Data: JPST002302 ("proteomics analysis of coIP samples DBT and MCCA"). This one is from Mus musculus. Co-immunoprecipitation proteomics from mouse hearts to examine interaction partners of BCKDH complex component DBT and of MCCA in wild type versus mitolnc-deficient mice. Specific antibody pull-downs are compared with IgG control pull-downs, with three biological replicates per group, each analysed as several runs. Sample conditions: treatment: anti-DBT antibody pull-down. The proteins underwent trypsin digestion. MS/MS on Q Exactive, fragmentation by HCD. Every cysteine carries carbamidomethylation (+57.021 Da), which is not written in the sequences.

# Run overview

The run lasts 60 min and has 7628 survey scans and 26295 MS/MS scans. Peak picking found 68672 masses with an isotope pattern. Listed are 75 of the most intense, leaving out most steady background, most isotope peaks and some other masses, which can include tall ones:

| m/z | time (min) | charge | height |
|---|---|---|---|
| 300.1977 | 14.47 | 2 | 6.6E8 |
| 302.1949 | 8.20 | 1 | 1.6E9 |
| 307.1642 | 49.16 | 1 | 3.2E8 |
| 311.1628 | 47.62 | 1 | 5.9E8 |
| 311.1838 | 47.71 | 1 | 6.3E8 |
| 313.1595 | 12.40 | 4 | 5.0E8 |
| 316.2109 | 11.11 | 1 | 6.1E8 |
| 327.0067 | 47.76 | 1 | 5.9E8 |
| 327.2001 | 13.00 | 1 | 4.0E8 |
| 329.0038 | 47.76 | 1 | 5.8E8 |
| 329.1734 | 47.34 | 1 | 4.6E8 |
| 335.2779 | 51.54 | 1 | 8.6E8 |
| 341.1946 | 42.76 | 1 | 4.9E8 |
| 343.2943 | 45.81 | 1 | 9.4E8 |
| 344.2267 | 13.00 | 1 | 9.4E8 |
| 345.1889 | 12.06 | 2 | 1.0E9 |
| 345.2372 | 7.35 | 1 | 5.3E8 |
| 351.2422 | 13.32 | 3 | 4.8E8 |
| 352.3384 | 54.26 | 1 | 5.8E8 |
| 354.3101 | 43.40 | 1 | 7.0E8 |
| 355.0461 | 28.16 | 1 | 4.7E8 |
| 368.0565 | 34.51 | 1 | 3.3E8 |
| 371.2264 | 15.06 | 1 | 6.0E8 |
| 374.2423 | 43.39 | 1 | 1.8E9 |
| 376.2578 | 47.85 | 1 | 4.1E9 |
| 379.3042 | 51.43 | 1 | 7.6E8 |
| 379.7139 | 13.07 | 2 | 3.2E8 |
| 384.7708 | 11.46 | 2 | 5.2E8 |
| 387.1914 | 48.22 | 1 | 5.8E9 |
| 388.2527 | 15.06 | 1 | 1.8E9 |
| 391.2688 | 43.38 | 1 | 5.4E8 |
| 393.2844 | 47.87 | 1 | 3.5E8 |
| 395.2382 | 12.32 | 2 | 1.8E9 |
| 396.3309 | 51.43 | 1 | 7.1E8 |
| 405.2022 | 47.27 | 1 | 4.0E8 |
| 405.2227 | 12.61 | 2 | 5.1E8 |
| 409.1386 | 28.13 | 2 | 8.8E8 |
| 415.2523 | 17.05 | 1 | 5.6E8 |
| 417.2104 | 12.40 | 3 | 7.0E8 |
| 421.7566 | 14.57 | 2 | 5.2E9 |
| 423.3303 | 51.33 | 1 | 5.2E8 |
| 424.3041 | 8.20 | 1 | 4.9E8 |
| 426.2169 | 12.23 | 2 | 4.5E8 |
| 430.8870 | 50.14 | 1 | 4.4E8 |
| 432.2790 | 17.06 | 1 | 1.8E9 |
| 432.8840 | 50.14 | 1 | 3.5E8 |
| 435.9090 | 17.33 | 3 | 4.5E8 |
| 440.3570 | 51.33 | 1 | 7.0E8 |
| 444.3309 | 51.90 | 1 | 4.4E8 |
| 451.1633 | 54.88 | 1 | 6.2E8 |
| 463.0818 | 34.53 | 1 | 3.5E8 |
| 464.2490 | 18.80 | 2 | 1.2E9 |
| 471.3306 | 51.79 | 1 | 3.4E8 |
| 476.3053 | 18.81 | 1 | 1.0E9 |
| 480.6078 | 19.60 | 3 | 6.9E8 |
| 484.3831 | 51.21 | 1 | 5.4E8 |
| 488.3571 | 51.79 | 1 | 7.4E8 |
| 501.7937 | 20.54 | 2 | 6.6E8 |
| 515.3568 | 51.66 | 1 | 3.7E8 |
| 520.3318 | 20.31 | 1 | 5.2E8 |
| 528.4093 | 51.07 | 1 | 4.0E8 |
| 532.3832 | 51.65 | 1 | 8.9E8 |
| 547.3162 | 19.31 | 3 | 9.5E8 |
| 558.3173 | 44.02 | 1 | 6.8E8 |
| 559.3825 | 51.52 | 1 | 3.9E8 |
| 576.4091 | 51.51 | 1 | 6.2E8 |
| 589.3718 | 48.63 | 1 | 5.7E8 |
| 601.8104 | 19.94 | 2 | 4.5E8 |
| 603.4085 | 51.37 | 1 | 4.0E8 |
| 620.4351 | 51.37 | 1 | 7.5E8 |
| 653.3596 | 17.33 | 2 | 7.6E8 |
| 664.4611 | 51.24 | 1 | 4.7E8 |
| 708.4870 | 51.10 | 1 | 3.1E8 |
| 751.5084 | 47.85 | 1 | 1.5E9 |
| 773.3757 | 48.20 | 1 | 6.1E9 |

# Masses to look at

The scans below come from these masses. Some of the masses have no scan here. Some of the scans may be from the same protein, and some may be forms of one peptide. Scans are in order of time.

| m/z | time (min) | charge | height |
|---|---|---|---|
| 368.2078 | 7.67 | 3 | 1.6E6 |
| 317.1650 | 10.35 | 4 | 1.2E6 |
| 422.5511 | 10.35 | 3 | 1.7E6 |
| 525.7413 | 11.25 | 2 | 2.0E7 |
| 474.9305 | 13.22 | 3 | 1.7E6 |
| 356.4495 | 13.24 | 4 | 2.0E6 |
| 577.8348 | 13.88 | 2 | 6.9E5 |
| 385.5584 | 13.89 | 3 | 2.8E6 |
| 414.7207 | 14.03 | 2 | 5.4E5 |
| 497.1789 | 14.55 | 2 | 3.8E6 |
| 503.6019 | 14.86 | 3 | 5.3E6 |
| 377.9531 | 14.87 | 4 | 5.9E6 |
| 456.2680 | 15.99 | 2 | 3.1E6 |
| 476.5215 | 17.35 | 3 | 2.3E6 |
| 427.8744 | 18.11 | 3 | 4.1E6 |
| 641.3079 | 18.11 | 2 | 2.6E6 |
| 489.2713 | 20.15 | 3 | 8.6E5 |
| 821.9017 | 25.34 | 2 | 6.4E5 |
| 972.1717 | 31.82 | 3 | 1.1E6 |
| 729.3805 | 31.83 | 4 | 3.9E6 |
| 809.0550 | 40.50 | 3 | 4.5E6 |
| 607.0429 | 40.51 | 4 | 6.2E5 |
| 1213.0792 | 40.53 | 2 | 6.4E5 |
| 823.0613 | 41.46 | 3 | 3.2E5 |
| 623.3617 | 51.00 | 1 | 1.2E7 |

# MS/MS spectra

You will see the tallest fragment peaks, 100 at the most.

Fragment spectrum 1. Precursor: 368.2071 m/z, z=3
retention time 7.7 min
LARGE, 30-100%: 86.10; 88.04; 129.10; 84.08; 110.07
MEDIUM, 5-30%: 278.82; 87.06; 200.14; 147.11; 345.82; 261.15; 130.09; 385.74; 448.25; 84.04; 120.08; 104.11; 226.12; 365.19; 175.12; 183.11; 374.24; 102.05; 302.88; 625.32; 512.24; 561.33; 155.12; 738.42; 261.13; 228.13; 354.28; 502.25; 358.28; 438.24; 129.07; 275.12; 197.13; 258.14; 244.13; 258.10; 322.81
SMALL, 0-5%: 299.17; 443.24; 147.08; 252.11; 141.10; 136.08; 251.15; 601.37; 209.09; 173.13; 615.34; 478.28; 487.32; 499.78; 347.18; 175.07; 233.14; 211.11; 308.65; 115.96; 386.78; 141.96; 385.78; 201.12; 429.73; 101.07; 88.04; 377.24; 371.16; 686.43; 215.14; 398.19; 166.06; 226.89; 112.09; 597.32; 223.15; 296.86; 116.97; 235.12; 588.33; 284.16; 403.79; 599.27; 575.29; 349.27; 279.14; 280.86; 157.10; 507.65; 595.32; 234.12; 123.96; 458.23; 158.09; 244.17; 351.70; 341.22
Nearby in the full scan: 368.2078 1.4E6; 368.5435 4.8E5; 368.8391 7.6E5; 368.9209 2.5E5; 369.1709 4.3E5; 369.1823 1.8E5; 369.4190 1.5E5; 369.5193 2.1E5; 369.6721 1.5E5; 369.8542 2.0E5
Potential peptides:
1) NLHHNLLNK (99%)
Source protein: ATP-binding cassette sub-family C member 9 (Abcc9, P70170)
What each peak is:
84.08: immonium K-NH3
86.10: immonium L/I
87.06: a1
110.07: immonium H
129.10: y1-H2O
130.09: y1-NH3
147.11: y1
200.14: a2
211.11: b2-NH3
228.13: b2
244.13: y2-NH3
244.17: y4²⁺
261.15: y2
308.65: b5²⁺
341.22: internal NLL
347.18: b3-H2O
365.19: b3
374.24: y3
429.73: y7-NH3²⁺
438.24: y7²⁺
478.28: internal HNLL
487.32: y4
502.25: b4
599.27: b5-NH3
601.37: y5
738.42: y6

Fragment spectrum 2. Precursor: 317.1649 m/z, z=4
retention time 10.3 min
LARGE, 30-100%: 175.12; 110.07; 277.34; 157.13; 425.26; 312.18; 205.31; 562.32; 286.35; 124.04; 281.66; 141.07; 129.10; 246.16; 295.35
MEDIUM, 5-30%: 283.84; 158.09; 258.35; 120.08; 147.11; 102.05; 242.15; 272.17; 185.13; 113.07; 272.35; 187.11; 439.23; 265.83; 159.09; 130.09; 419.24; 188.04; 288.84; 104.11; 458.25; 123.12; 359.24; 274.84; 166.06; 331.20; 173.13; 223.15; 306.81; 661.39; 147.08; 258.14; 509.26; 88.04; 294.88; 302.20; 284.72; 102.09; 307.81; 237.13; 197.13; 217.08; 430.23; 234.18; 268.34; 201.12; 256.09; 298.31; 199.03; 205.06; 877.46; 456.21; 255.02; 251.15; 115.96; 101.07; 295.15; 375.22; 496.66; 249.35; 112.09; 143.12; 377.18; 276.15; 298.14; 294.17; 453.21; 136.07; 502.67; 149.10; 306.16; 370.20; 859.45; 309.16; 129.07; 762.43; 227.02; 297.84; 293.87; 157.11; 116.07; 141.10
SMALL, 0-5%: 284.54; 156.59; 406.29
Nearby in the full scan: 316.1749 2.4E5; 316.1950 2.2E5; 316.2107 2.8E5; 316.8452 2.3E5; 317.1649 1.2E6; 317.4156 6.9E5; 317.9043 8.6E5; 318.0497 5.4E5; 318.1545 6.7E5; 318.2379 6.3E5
Potential peptides:
1) ALGM(+15.99)DTVHIHR (99%)
Source protein: 5-oxoprolinase (Oplah, Q8K010)
What each peak is:
88.04: immonium D
110.07: immonium H
112.09: immonium R-NH3
156.59: y2²⁺
157.11: y1-H2O
157.13: a2
158.09: y1-NH3
175.12: y1
185.13: b2
242.15: b3
281.66: y4²⁺
294.17: y2-H2O
295.15: y2-NH3
312.18: y2
331.20: y5²⁺
425.26: y3
430.23: y7-H2O²⁺
439.23: y7²⁺
453.21: internal DTVH
562.32: y4
661.39: y5
762.43: y6
859.45: y7-H2O
877.46: y7

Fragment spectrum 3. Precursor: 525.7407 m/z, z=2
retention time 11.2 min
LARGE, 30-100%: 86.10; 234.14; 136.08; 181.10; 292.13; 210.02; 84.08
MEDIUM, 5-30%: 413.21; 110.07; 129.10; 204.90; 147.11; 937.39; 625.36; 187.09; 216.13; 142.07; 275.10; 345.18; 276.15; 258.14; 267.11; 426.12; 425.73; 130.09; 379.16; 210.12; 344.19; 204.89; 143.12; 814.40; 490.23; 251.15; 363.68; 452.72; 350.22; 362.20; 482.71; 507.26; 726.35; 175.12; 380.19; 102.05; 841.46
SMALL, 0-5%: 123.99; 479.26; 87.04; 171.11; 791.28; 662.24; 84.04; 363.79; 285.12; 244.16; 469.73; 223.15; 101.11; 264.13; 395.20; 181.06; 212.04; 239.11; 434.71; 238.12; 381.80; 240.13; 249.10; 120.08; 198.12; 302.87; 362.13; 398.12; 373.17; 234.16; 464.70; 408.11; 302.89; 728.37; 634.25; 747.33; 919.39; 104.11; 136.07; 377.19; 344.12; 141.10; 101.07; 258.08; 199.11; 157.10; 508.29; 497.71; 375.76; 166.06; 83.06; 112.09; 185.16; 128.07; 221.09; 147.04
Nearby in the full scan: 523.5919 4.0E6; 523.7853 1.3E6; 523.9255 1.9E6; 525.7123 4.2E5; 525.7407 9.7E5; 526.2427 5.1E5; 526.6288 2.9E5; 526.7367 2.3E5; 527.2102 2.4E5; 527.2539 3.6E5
Potential peptides: none found

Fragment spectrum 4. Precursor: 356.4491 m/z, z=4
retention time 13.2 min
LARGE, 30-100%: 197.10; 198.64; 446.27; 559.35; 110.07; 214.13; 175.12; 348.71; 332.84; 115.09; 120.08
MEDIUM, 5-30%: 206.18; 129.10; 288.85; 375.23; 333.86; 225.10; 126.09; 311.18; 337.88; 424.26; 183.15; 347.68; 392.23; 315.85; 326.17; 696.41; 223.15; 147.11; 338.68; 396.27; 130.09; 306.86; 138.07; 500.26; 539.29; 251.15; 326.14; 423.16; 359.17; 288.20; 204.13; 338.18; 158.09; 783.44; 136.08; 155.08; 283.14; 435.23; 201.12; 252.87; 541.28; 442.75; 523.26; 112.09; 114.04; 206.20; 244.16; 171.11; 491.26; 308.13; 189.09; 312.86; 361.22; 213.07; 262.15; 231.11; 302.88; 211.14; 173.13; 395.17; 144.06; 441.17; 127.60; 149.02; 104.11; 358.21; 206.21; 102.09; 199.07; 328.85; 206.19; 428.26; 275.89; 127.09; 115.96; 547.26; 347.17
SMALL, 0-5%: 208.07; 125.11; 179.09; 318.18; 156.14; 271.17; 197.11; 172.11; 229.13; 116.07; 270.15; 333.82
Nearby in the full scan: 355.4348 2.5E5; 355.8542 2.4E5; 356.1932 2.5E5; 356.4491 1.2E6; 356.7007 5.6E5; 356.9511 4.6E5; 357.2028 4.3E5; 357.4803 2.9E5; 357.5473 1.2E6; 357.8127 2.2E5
Potential peptides:
1) GRPLDTSHIASIR (99%)
Source protein: 5-oxoprolinase (Oplah, Q8K010)
What each peak is:
110.07: immonium H
112.09: immonium R-NH3
158.09: y1-NH3
173.13: internal SI-CO
175.12: y1
183.15: internal PL-CO
189.09: internal TS
197.10: b2-NH3
201.12: internal SI
211.14: internal PL
214.13: b2
223.15: internal HI-CO
225.10: internal SH
251.15: internal HI
270.15: b5²⁺
271.17: y2-NH3
288.20: y2
308.13: internal TSH-H2O
311.18: b3
326.14: internal TSH
326.17: internal PLD
338.18: internal SHI
348.71: y6²⁺
358.21: y3-NH3
375.23: y3
392.23: y7²⁺
396.27: a4
424.26: b4
428.26: y4-H2O
441.17: internal DTSH
442.75: y8²⁺
446.27: y4
491.26: y9-H2O²⁺
500.26: y9²⁺
539.29: b5
559.35: y5
696.41: y6
783.44: y7

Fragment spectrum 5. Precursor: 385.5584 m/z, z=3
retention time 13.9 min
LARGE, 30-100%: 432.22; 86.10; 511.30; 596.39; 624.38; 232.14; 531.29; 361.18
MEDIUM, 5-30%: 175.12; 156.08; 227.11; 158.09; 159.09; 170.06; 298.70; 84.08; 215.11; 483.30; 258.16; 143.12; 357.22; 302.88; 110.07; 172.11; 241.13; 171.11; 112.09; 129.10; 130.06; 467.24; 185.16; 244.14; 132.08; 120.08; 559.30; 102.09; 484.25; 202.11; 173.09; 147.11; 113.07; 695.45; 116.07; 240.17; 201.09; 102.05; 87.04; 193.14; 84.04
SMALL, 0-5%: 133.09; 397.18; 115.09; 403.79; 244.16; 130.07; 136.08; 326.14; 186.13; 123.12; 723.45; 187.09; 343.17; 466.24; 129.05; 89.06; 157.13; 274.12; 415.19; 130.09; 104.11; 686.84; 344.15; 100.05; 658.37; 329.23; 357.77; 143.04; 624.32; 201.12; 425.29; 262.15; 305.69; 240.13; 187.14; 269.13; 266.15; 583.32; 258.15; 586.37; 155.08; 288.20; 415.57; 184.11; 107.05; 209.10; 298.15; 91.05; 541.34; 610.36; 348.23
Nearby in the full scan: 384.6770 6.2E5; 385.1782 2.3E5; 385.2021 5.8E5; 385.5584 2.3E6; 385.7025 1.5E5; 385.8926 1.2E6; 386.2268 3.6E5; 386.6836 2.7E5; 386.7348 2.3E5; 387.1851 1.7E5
Potential peptides:
1) SRLPGIVAEGR (99%)
Source protein: Antithrombin-III (SERPINC1, P41361, Bos taurus), a common contaminant
What each peak is:
84.04: immonium E-H2O
86.10: immonium L/I
102.05: immonium E
112.09: immonium R-NH3
143.12: internal GI-CO
155.08: internal PG
158.09: y1-NH3
171.11: internal GI
173.09: internal AE-CO
175.12: y1
201.09: internal AE
215.11: y2-NH3
227.11: b2-NH3
232.14: y2
244.14: b2
266.15: y5²⁺
329.23: a3
343.17: y3-H2O
344.15: y3-NH3
357.22: b3
361.18: y3
415.19: y4-NH3
432.22: y4
483.30: a5
511.30: b5
531.29: y5
596.39: a6
624.38: b6
695.45: a7
723.45: b7

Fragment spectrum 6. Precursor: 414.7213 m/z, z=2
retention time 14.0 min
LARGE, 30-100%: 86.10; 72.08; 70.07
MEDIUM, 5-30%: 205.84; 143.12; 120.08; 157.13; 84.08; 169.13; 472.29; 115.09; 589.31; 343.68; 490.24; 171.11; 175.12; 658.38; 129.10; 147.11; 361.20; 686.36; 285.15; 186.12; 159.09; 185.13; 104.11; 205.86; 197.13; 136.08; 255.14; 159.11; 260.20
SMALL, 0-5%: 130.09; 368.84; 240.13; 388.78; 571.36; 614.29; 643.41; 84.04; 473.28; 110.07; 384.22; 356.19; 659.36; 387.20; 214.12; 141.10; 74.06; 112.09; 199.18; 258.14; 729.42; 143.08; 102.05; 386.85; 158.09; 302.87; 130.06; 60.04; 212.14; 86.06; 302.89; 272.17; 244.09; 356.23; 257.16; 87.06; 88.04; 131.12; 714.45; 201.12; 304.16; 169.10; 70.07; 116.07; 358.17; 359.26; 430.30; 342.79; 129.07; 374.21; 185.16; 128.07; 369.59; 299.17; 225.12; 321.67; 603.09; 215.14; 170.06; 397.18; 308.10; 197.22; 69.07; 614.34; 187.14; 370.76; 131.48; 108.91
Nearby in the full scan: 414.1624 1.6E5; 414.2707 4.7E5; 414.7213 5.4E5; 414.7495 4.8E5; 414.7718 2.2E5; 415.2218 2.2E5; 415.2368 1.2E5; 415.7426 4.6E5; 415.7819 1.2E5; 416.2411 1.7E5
Potential peptides:
1) AAPVEWR (95%)
Source protein: Obscurin (Obscn, A2AAJ9)
What each peak is:
70.07: immonium P
72.08: immonium V
84.04: immonium E-H2O
102.05: immonium E
112.09: immonium R-NH3
115.09: a2
143.08: b2
158.09: y1-NH3
159.09: immonium W
175.12: y1
212.14: a3
240.13: b3
343.68: y5²⁺
361.20: y2
490.24: y3
589.31: y4
686.36: y5

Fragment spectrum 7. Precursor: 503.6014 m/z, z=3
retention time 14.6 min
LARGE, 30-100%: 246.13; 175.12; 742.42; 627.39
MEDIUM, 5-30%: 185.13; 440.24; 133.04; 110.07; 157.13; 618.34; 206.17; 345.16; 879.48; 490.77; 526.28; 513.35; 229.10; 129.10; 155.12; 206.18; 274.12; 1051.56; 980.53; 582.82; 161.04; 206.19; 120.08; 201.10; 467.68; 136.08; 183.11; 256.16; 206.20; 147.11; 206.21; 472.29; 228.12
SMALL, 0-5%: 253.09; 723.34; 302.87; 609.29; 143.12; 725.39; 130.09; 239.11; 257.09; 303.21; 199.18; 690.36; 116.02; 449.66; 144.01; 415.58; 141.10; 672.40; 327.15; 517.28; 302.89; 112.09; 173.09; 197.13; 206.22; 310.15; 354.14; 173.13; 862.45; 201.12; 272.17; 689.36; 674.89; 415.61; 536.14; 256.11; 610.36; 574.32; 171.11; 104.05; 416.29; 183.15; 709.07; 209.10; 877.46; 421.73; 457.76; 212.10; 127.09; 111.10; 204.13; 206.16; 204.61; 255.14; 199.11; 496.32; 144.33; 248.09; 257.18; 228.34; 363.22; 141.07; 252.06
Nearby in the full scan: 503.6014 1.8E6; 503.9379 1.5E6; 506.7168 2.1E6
Potential peptides:
1) CLALATHDNPLKR (99%)
Source protein: Sarcoplasmic/endoplasmic reticulum calcium ATPase 2 (Atp2a2, O55143)
What each peak is:
110.07: immonium H
112.09: immonium R-NH3
133.04: a1
157.13: internal LA-CO
173.09: internal AT
175.12: y1
185.13: internal LA
212.10: internal NP
239.11: internal TH
246.13: a2
253.09: internal HD
256.11: b2-H2O
256.16: internal ALA
257.18: y4²⁺
274.12: b2
303.21: y2
310.15: internal ATH
327.15: b3-H2O
345.16: b3
354.14: internal THD
416.29: y3
440.24: y7²⁺
490.77: y8²⁺
496.32: y4-NH3
513.35: y4
517.28: y9-H2O²⁺
526.28: y9²⁺
574.32: y10-NH3²⁺
582.82: y10²⁺
610.36: y5-NH3
618.34: y11²⁺
627.39: y5
674.89: y12²⁺
725.39: y6-NH3
742.42: y6
862.45: y7-NH3
879.48: y7
980.53: y8
1051.56: y9

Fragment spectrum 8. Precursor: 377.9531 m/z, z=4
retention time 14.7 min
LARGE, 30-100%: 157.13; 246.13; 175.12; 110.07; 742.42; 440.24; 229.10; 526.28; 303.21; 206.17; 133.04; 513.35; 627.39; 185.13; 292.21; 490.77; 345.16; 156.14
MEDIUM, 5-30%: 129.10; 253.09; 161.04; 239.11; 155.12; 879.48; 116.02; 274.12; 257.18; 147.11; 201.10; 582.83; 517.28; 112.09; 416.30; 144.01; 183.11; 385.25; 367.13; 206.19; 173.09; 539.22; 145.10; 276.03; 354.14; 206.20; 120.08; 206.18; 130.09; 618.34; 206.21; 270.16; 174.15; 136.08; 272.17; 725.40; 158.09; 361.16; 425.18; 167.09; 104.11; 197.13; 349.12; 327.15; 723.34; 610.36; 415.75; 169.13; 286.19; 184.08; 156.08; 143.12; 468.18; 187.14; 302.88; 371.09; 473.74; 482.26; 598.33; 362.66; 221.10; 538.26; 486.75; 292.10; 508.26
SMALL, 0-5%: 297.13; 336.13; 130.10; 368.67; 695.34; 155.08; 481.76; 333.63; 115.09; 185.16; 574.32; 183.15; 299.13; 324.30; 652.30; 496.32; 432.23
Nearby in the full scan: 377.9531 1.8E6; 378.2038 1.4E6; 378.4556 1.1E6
The same neutral mass as scan 7, in a different charge state and at about the same time. The peaks in common include scan 7's y5, y6, y7, y7²⁺, y8²⁺, y9²⁺, y10²⁺ and y11²⁺.
Potential peptides:
1) CLALATHDNPLKR (99%)
Source protein: Sarcoplasmic/endoplasmic reticulum calcium ATPase 2 (Atp2a2, O55143)
What each peak is:
110.07: immonium H
112.09: immonium R-NH3
133.04: a1
145.10: internal AT-CO
155.08: internal AT-H2O
157.13: internal LA-CO
158.09: y1-NH3
173.09: internal AT
175.12: y1
185.13: internal LA
221.10: internal TH-H2O
239.11: internal TH
246.13: a2
253.09: internal HD
257.18: y4²⁺
274.12: b2
286.19: y2-NH3
303.21: y2
327.15: b3-H2O
336.13: internal THD-H2O
345.16: b3
354.14: internal THD
367.13: internal HDN
416.30: y3
425.18: internal ATHD
440.24: y7²⁺
468.18: internal THDN
481.76: y8-H2O²⁺
482.26: y8-NH3²⁺
490.77: y8²⁺
496.32: y4-NH3
513.35: y4
517.28: y9-H2O²⁺
526.28: y9²⁺
574.32: y10-NH3²⁺
582.83: y10²⁺
610.36: y5-NH3
618.34: y11²⁺
627.39: y5
725.40: y6-NH3
742.42: y6
879.48: y7

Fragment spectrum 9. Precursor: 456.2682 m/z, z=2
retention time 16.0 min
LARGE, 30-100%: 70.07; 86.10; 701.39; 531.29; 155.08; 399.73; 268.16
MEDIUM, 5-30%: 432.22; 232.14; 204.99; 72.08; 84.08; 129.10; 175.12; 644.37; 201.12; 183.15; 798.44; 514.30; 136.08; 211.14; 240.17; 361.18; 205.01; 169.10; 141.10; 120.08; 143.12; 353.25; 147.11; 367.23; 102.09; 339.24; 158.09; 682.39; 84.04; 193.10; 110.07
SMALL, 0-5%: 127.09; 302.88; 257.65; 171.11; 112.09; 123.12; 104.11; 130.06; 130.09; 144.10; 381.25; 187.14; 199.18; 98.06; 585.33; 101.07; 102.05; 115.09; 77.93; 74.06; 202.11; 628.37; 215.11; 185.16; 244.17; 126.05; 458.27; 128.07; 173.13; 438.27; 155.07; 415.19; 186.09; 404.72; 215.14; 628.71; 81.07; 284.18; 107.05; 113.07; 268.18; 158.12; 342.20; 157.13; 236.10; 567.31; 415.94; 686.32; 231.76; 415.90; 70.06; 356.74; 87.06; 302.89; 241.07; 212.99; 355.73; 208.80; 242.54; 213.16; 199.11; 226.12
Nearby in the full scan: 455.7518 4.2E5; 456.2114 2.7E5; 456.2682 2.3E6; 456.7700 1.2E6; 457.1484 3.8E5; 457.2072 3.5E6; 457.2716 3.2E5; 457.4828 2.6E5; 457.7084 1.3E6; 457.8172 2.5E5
Relative to scan 5, the neutral mass is about 243.13 Da lighter. The peaks in common include scan 5's y1, y2, y3, y4 and y5. Moved by the same mass: that scan's b5 to 268.16 (b3 here), b6 to 381.25 (b4 here).
Potential peptides:
1) LPGIVAEGR (99%)
Source protein: Antithrombin-III (SERPINC1, P41361, Bos taurus), a common contaminant
What each peak is:
70.07: immonium P
72.08: immonium V
84.04: immonium E-H2O
86.10: immonium L/I
102.05: immonium E
112.09: immonium R-NH3
127.09: internal PG-CO
143.12: internal GI-CO
155.08: internal PG
158.09: y1-NH3
171.11: internal GI
175.12: y1
183.15: a2
185.16: internal IV-CO
211.14: b2
213.16: internal IV
215.11: y2-NH3
232.14: y2
240.17: a3
268.16: b3
342.20: y7-H2O²⁺
353.25: a4
361.18: y3
367.23: internal PGIV
381.25: b4
399.73: y8²⁺
415.19: y4-NH3
432.22: y4
438.27: internal PGIVA
531.29: y5
567.31: internal PGIVAE
644.37: y6
701.39: y7
798.44: y8

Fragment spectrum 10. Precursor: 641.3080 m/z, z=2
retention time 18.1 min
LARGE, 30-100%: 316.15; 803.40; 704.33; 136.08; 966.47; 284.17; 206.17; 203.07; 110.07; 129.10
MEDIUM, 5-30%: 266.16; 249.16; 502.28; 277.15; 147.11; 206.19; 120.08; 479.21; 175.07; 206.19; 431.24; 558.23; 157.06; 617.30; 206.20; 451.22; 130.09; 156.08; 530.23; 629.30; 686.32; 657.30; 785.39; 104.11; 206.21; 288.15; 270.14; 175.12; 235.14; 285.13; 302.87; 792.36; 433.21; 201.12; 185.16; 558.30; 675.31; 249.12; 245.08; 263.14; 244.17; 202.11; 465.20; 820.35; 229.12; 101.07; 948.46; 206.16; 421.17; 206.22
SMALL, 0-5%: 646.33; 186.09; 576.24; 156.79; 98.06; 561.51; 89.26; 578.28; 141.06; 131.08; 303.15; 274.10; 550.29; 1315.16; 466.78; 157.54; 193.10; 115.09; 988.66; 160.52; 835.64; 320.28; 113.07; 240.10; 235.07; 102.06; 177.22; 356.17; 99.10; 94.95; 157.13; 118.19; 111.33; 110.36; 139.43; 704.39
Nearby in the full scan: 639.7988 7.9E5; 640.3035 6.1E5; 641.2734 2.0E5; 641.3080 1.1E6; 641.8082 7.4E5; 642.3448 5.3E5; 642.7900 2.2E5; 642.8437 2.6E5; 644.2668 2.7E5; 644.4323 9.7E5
Potential peptides:
1) SDLYVSDAFHK (99%)
Source protein: Antithrombin-III (SERPINC1, P41361, Bos taurus), a common contaminant
What each peak is:
110.07: immonium H
120.08: immonium F
129.10: y1-H2O
130.09: y1-NH3
136.08: immonium Y
147.11: y1
175.07: a2
201.12: internal DL-CO
203.07: b2
229.12: internal DL
235.14: internal YV-CO
249.16: internal LY-CO
263.14: internal YV
266.16: y2-H2O
274.10: internal SDA
277.15: internal LY
284.17: y2
285.13: internal FH
288.15: a3
316.15: b3
356.17: internal AFH
421.17: internal SDAF
431.24: y3
451.22: a4
465.20: internal YVSD
479.21: b4
502.28: y4
578.28: b5
617.30: y5
686.32: y6-H2O
704.33: y6
785.39: y7-H2O
803.40: y7
948.46: y8-H2O
966.47: y8

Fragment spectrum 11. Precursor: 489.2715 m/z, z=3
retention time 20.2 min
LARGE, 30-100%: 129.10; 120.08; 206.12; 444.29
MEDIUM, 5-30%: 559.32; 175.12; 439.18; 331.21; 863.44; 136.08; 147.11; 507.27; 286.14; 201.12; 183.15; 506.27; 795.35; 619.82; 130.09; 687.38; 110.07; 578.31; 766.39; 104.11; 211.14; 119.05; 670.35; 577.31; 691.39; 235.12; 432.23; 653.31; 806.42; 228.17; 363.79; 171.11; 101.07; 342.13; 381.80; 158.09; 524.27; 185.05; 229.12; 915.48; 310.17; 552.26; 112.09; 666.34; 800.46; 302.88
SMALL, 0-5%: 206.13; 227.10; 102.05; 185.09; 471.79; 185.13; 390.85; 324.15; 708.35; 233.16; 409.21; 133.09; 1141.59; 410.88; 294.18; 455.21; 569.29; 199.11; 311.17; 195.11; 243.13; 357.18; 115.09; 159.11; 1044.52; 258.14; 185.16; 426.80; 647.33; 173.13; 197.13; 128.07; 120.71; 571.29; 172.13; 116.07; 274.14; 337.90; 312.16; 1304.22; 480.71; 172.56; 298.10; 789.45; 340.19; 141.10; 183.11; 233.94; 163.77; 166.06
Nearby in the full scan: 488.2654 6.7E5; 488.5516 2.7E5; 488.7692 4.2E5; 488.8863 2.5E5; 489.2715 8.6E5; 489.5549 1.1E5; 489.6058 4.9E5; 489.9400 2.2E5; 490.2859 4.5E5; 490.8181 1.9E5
Potential peptides:
1) VKPPEDLQDLGVR (99%)
Source protein: ATP-binding cassette sub-family C member 9 (Abcc9, P70170)
What each peak is:
101.07: immonium Q
102.05: immonium E
112.09: immonium R-NH3
158.09: y1-NH3
175.12: y1
211.14: b2-NH3
228.17: b2
286.14: internal DLG
324.15: internal PPE
331.21: y3
342.13: internal PED
357.18: internal DLQ
439.18: internal PPED
444.29: y4
455.21: internal PEDL
552.26: internal PPEDL
559.32: y5
571.29: y10²⁺
619.82: y11²⁺
666.34: b6
670.35: y6-NH3
687.38: y6
800.46: y7
915.48: y8
1141.59: y10

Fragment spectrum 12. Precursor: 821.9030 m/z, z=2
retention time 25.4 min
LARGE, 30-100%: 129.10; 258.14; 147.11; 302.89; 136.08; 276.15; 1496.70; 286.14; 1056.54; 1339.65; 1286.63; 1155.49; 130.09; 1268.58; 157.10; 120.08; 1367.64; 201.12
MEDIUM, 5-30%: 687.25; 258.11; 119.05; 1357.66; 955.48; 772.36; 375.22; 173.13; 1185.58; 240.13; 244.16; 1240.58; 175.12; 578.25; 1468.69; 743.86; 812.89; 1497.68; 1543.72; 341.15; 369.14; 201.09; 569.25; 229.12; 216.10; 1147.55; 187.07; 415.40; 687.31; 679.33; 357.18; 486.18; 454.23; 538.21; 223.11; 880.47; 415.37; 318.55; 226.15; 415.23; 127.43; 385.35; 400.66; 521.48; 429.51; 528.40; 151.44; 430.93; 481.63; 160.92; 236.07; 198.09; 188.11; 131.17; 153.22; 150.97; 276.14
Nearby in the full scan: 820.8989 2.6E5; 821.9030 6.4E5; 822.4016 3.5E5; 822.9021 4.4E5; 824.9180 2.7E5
Potential peptides: no confident match

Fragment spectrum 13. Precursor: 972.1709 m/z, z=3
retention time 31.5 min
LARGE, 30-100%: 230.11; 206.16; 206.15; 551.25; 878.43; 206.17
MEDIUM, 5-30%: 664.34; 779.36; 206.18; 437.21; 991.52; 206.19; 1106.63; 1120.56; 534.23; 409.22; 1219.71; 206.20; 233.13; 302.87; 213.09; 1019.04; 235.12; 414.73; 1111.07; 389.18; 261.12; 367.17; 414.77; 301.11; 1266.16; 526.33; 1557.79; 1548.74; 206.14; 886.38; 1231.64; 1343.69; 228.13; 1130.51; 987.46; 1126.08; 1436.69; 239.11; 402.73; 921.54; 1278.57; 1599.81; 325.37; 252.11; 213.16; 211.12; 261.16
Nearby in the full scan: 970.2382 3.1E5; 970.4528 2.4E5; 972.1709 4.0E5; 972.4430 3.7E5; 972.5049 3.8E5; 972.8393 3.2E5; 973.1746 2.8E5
Potential peptides:
1) LGEHNIN(+0.98)VLEGNEQFIDAANIIKHPK (90%)
Source protein: trypsin (Try10, Q792Z1)
What each peak is:
301.11: internal EGN
409.22: a4
437.21: b4
534.23: b5-NH3
551.25: b5
664.34: b6
779.36: b7
878.43: b8
991.52: b9
1019.04: y18²⁺
1106.63: y10
1120.56: b10
1126.08: y20²⁺
1219.71: y11

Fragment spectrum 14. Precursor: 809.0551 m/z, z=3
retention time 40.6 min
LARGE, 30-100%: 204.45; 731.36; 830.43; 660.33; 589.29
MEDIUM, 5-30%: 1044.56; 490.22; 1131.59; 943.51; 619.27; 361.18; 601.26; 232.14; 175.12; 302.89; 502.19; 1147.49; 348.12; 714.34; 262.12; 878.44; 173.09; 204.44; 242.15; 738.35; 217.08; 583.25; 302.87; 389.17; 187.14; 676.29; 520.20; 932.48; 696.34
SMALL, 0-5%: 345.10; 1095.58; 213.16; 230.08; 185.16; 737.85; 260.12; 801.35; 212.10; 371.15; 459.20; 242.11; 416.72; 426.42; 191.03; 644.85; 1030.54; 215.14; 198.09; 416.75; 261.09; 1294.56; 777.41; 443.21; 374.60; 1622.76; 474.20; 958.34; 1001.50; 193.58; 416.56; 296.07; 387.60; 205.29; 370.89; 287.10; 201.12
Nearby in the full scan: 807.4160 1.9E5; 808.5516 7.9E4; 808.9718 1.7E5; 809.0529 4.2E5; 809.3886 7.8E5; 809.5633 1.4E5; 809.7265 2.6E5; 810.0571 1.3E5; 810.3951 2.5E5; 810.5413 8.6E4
Potential peptides:
1) TASEMVLADDNFSTIVAAVEEGR (99%)
Source protein: Sarcoplasmic/endoplasmic reticulum calcium ATPase 2 (Atp2a2, O55143) (or a close relative)
What each peak is:
173.09: b2
175.12: y1
185.16: internal VL-CO
187.14: internal TI-CO
213.16: internal VL
215.14: internal TI
217.08: internal SE
230.08: internal DN
232.14: y2
242.11: b3-H2O
242.15: internal VAA
260.12: b3
261.09: internal EM
262.12: internal NF
345.10: internal DDN
348.12: internal SEM
361.18: y3
371.15: b4-H2O
389.17: b4
490.22: y4
502.19: b5-H2O
520.20: b5
589.29: y5
601.26: b6-H2O
619.27: b6
660.33: y6
714.34: b7-H2O
731.36: y7
830.43: y8
943.51: y9
1044.56: y10
1131.59: y11
1147.49: b11
1294.56: b12
1622.76: y15

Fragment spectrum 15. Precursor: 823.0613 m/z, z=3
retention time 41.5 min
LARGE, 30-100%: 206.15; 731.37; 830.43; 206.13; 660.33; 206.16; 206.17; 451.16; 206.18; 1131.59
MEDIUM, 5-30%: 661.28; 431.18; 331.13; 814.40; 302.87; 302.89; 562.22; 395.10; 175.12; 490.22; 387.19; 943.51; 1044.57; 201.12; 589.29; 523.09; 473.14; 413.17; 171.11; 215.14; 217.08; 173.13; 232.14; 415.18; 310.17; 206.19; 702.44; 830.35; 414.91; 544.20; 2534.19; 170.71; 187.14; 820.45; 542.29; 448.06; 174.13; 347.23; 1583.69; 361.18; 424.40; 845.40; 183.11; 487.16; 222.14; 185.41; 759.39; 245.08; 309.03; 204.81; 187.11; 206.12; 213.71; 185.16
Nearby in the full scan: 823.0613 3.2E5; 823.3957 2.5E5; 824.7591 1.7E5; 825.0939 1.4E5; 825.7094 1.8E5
Relative to scan 14, the neutral mass is about 42.02 Da heavier. Recurring here: that scan's y4, y5, y6, y7, y8, y9, y10 and y11. Shifted by that mass: that scan's b4 to 431.18, b5 to 562.22, b6 to 661.28.
Potential peptides:
1) (+42.01)-TASEMVLADDNFSTIVAAVEEGR (80%)
Source protein: Sarcoplasmic/endoplasmic reticulum calcium ATPase 2 (Atp2a2, O55143) (or a close relative), if the peptide is right
What each peak is:
175.12: y1
187.11: a2
232.14: y2
361.18: y3
413.17: b4-H2O
415.18: internal LADD
431.18: b4
490.22: y4
544.20: b5-H2O
562.22: b5
589.29: y5
660.33: y6
661.28: b6
731.37: y7
830.43: y8
845.40: b8
943.51: y9
1044.57: y10
1131.59: y11

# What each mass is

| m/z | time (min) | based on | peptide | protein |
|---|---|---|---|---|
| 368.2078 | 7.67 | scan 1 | NLHHNLLNK | Abcc9 |
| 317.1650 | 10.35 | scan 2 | ALGM(+15.99)DTVHIHR | Oplah |
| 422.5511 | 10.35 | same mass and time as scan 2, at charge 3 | ALGM(+15.99)DTVHIHR | Oplah |
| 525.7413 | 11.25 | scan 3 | unknown | - |
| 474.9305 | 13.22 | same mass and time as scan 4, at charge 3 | GRPLDTSHIASIR | Oplah |
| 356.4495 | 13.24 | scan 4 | GRPLDTSHIASIR | Oplah |
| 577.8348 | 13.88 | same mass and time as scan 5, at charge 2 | SRLPGIVAEGR | SERPINC1 of Bos taurus, a contaminant |
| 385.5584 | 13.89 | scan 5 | SRLPGIVAEGR | SERPINC1 of Bos taurus, a contaminant |
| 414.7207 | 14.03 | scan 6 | AAPVEWR | Obscn |
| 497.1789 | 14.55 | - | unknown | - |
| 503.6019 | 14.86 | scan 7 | CLALATHDNPLKR | Atp2a2 |
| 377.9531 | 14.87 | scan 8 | CLALATHDNPLKR | Atp2a2 |
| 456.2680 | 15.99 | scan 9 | LPGIVAEGR | SERPINC1 of Bos taurus, a contaminant |
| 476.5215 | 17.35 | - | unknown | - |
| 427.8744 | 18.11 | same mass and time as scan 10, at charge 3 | SDLYVSDAFHK | SERPINC1 of Bos taurus, a contaminant |
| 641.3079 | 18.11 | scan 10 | SDLYVSDAFHK | SERPINC1 of Bos taurus, a contaminant |
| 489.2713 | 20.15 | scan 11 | VKPPEDLQDLGVR | Abcc9 |
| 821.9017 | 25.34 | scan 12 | unknown | - |
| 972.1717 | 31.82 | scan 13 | LGEHNIN(+0.98)VLEGNEQFIDAANIIKHPK | Try10 |
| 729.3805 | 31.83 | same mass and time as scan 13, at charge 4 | LGEHNIN(+0.98)VLEGNEQFIDAANIIKHPK | Try10 |
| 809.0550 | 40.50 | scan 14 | TASEMVLADDNFSTIVAAVEEGR | Atp2a2 (or a close relative) |
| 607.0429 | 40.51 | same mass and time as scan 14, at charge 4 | TASEMVLADDNFSTIVAAVEEGR | Atp2a2 (or a close relative) |
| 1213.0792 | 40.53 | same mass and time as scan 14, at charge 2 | TASEMVLADDNFSTIVAAVEEGR | Atp2a2 (or a close relative) |
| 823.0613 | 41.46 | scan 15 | (+42.01)-TASEMVLADDNFSTIVAAVEEGR (uncertain) | Atp2a2 (or a close relative), if the peptide is right |
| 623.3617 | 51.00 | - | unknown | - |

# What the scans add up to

- Scans 1 and 11: 2 peptides of ATP-binding cassette sub-family C member 9 (Abcc9, P70170). These scans cover residues 202-214 and 1064-1072 of its 1546 residues.
- Scans 2 and 4: 2 peptides of 5-oxoprolinase (Oplah, Q8K010). These scans cover residues 66-78 and 502-512 of its 1288 residues.
- Scans 5, 9 and 10: 3 peptides of Antithrombin-III (SERPINC1, P41361, Bos taurus), a common contaminant. These scans cover residues 382-403 of its 465 residues.
- Scans 7, 8 and 14: 2 peptides of Sarcoplasmic/endoplasmic reticulum calcium ATPase 2 (Atp2a2, O55143). These scans cover residues 560-572 and 728-750 of its 1044 residues. 1 of the peptides could also come from a close relative. Scan 15 may belong here too.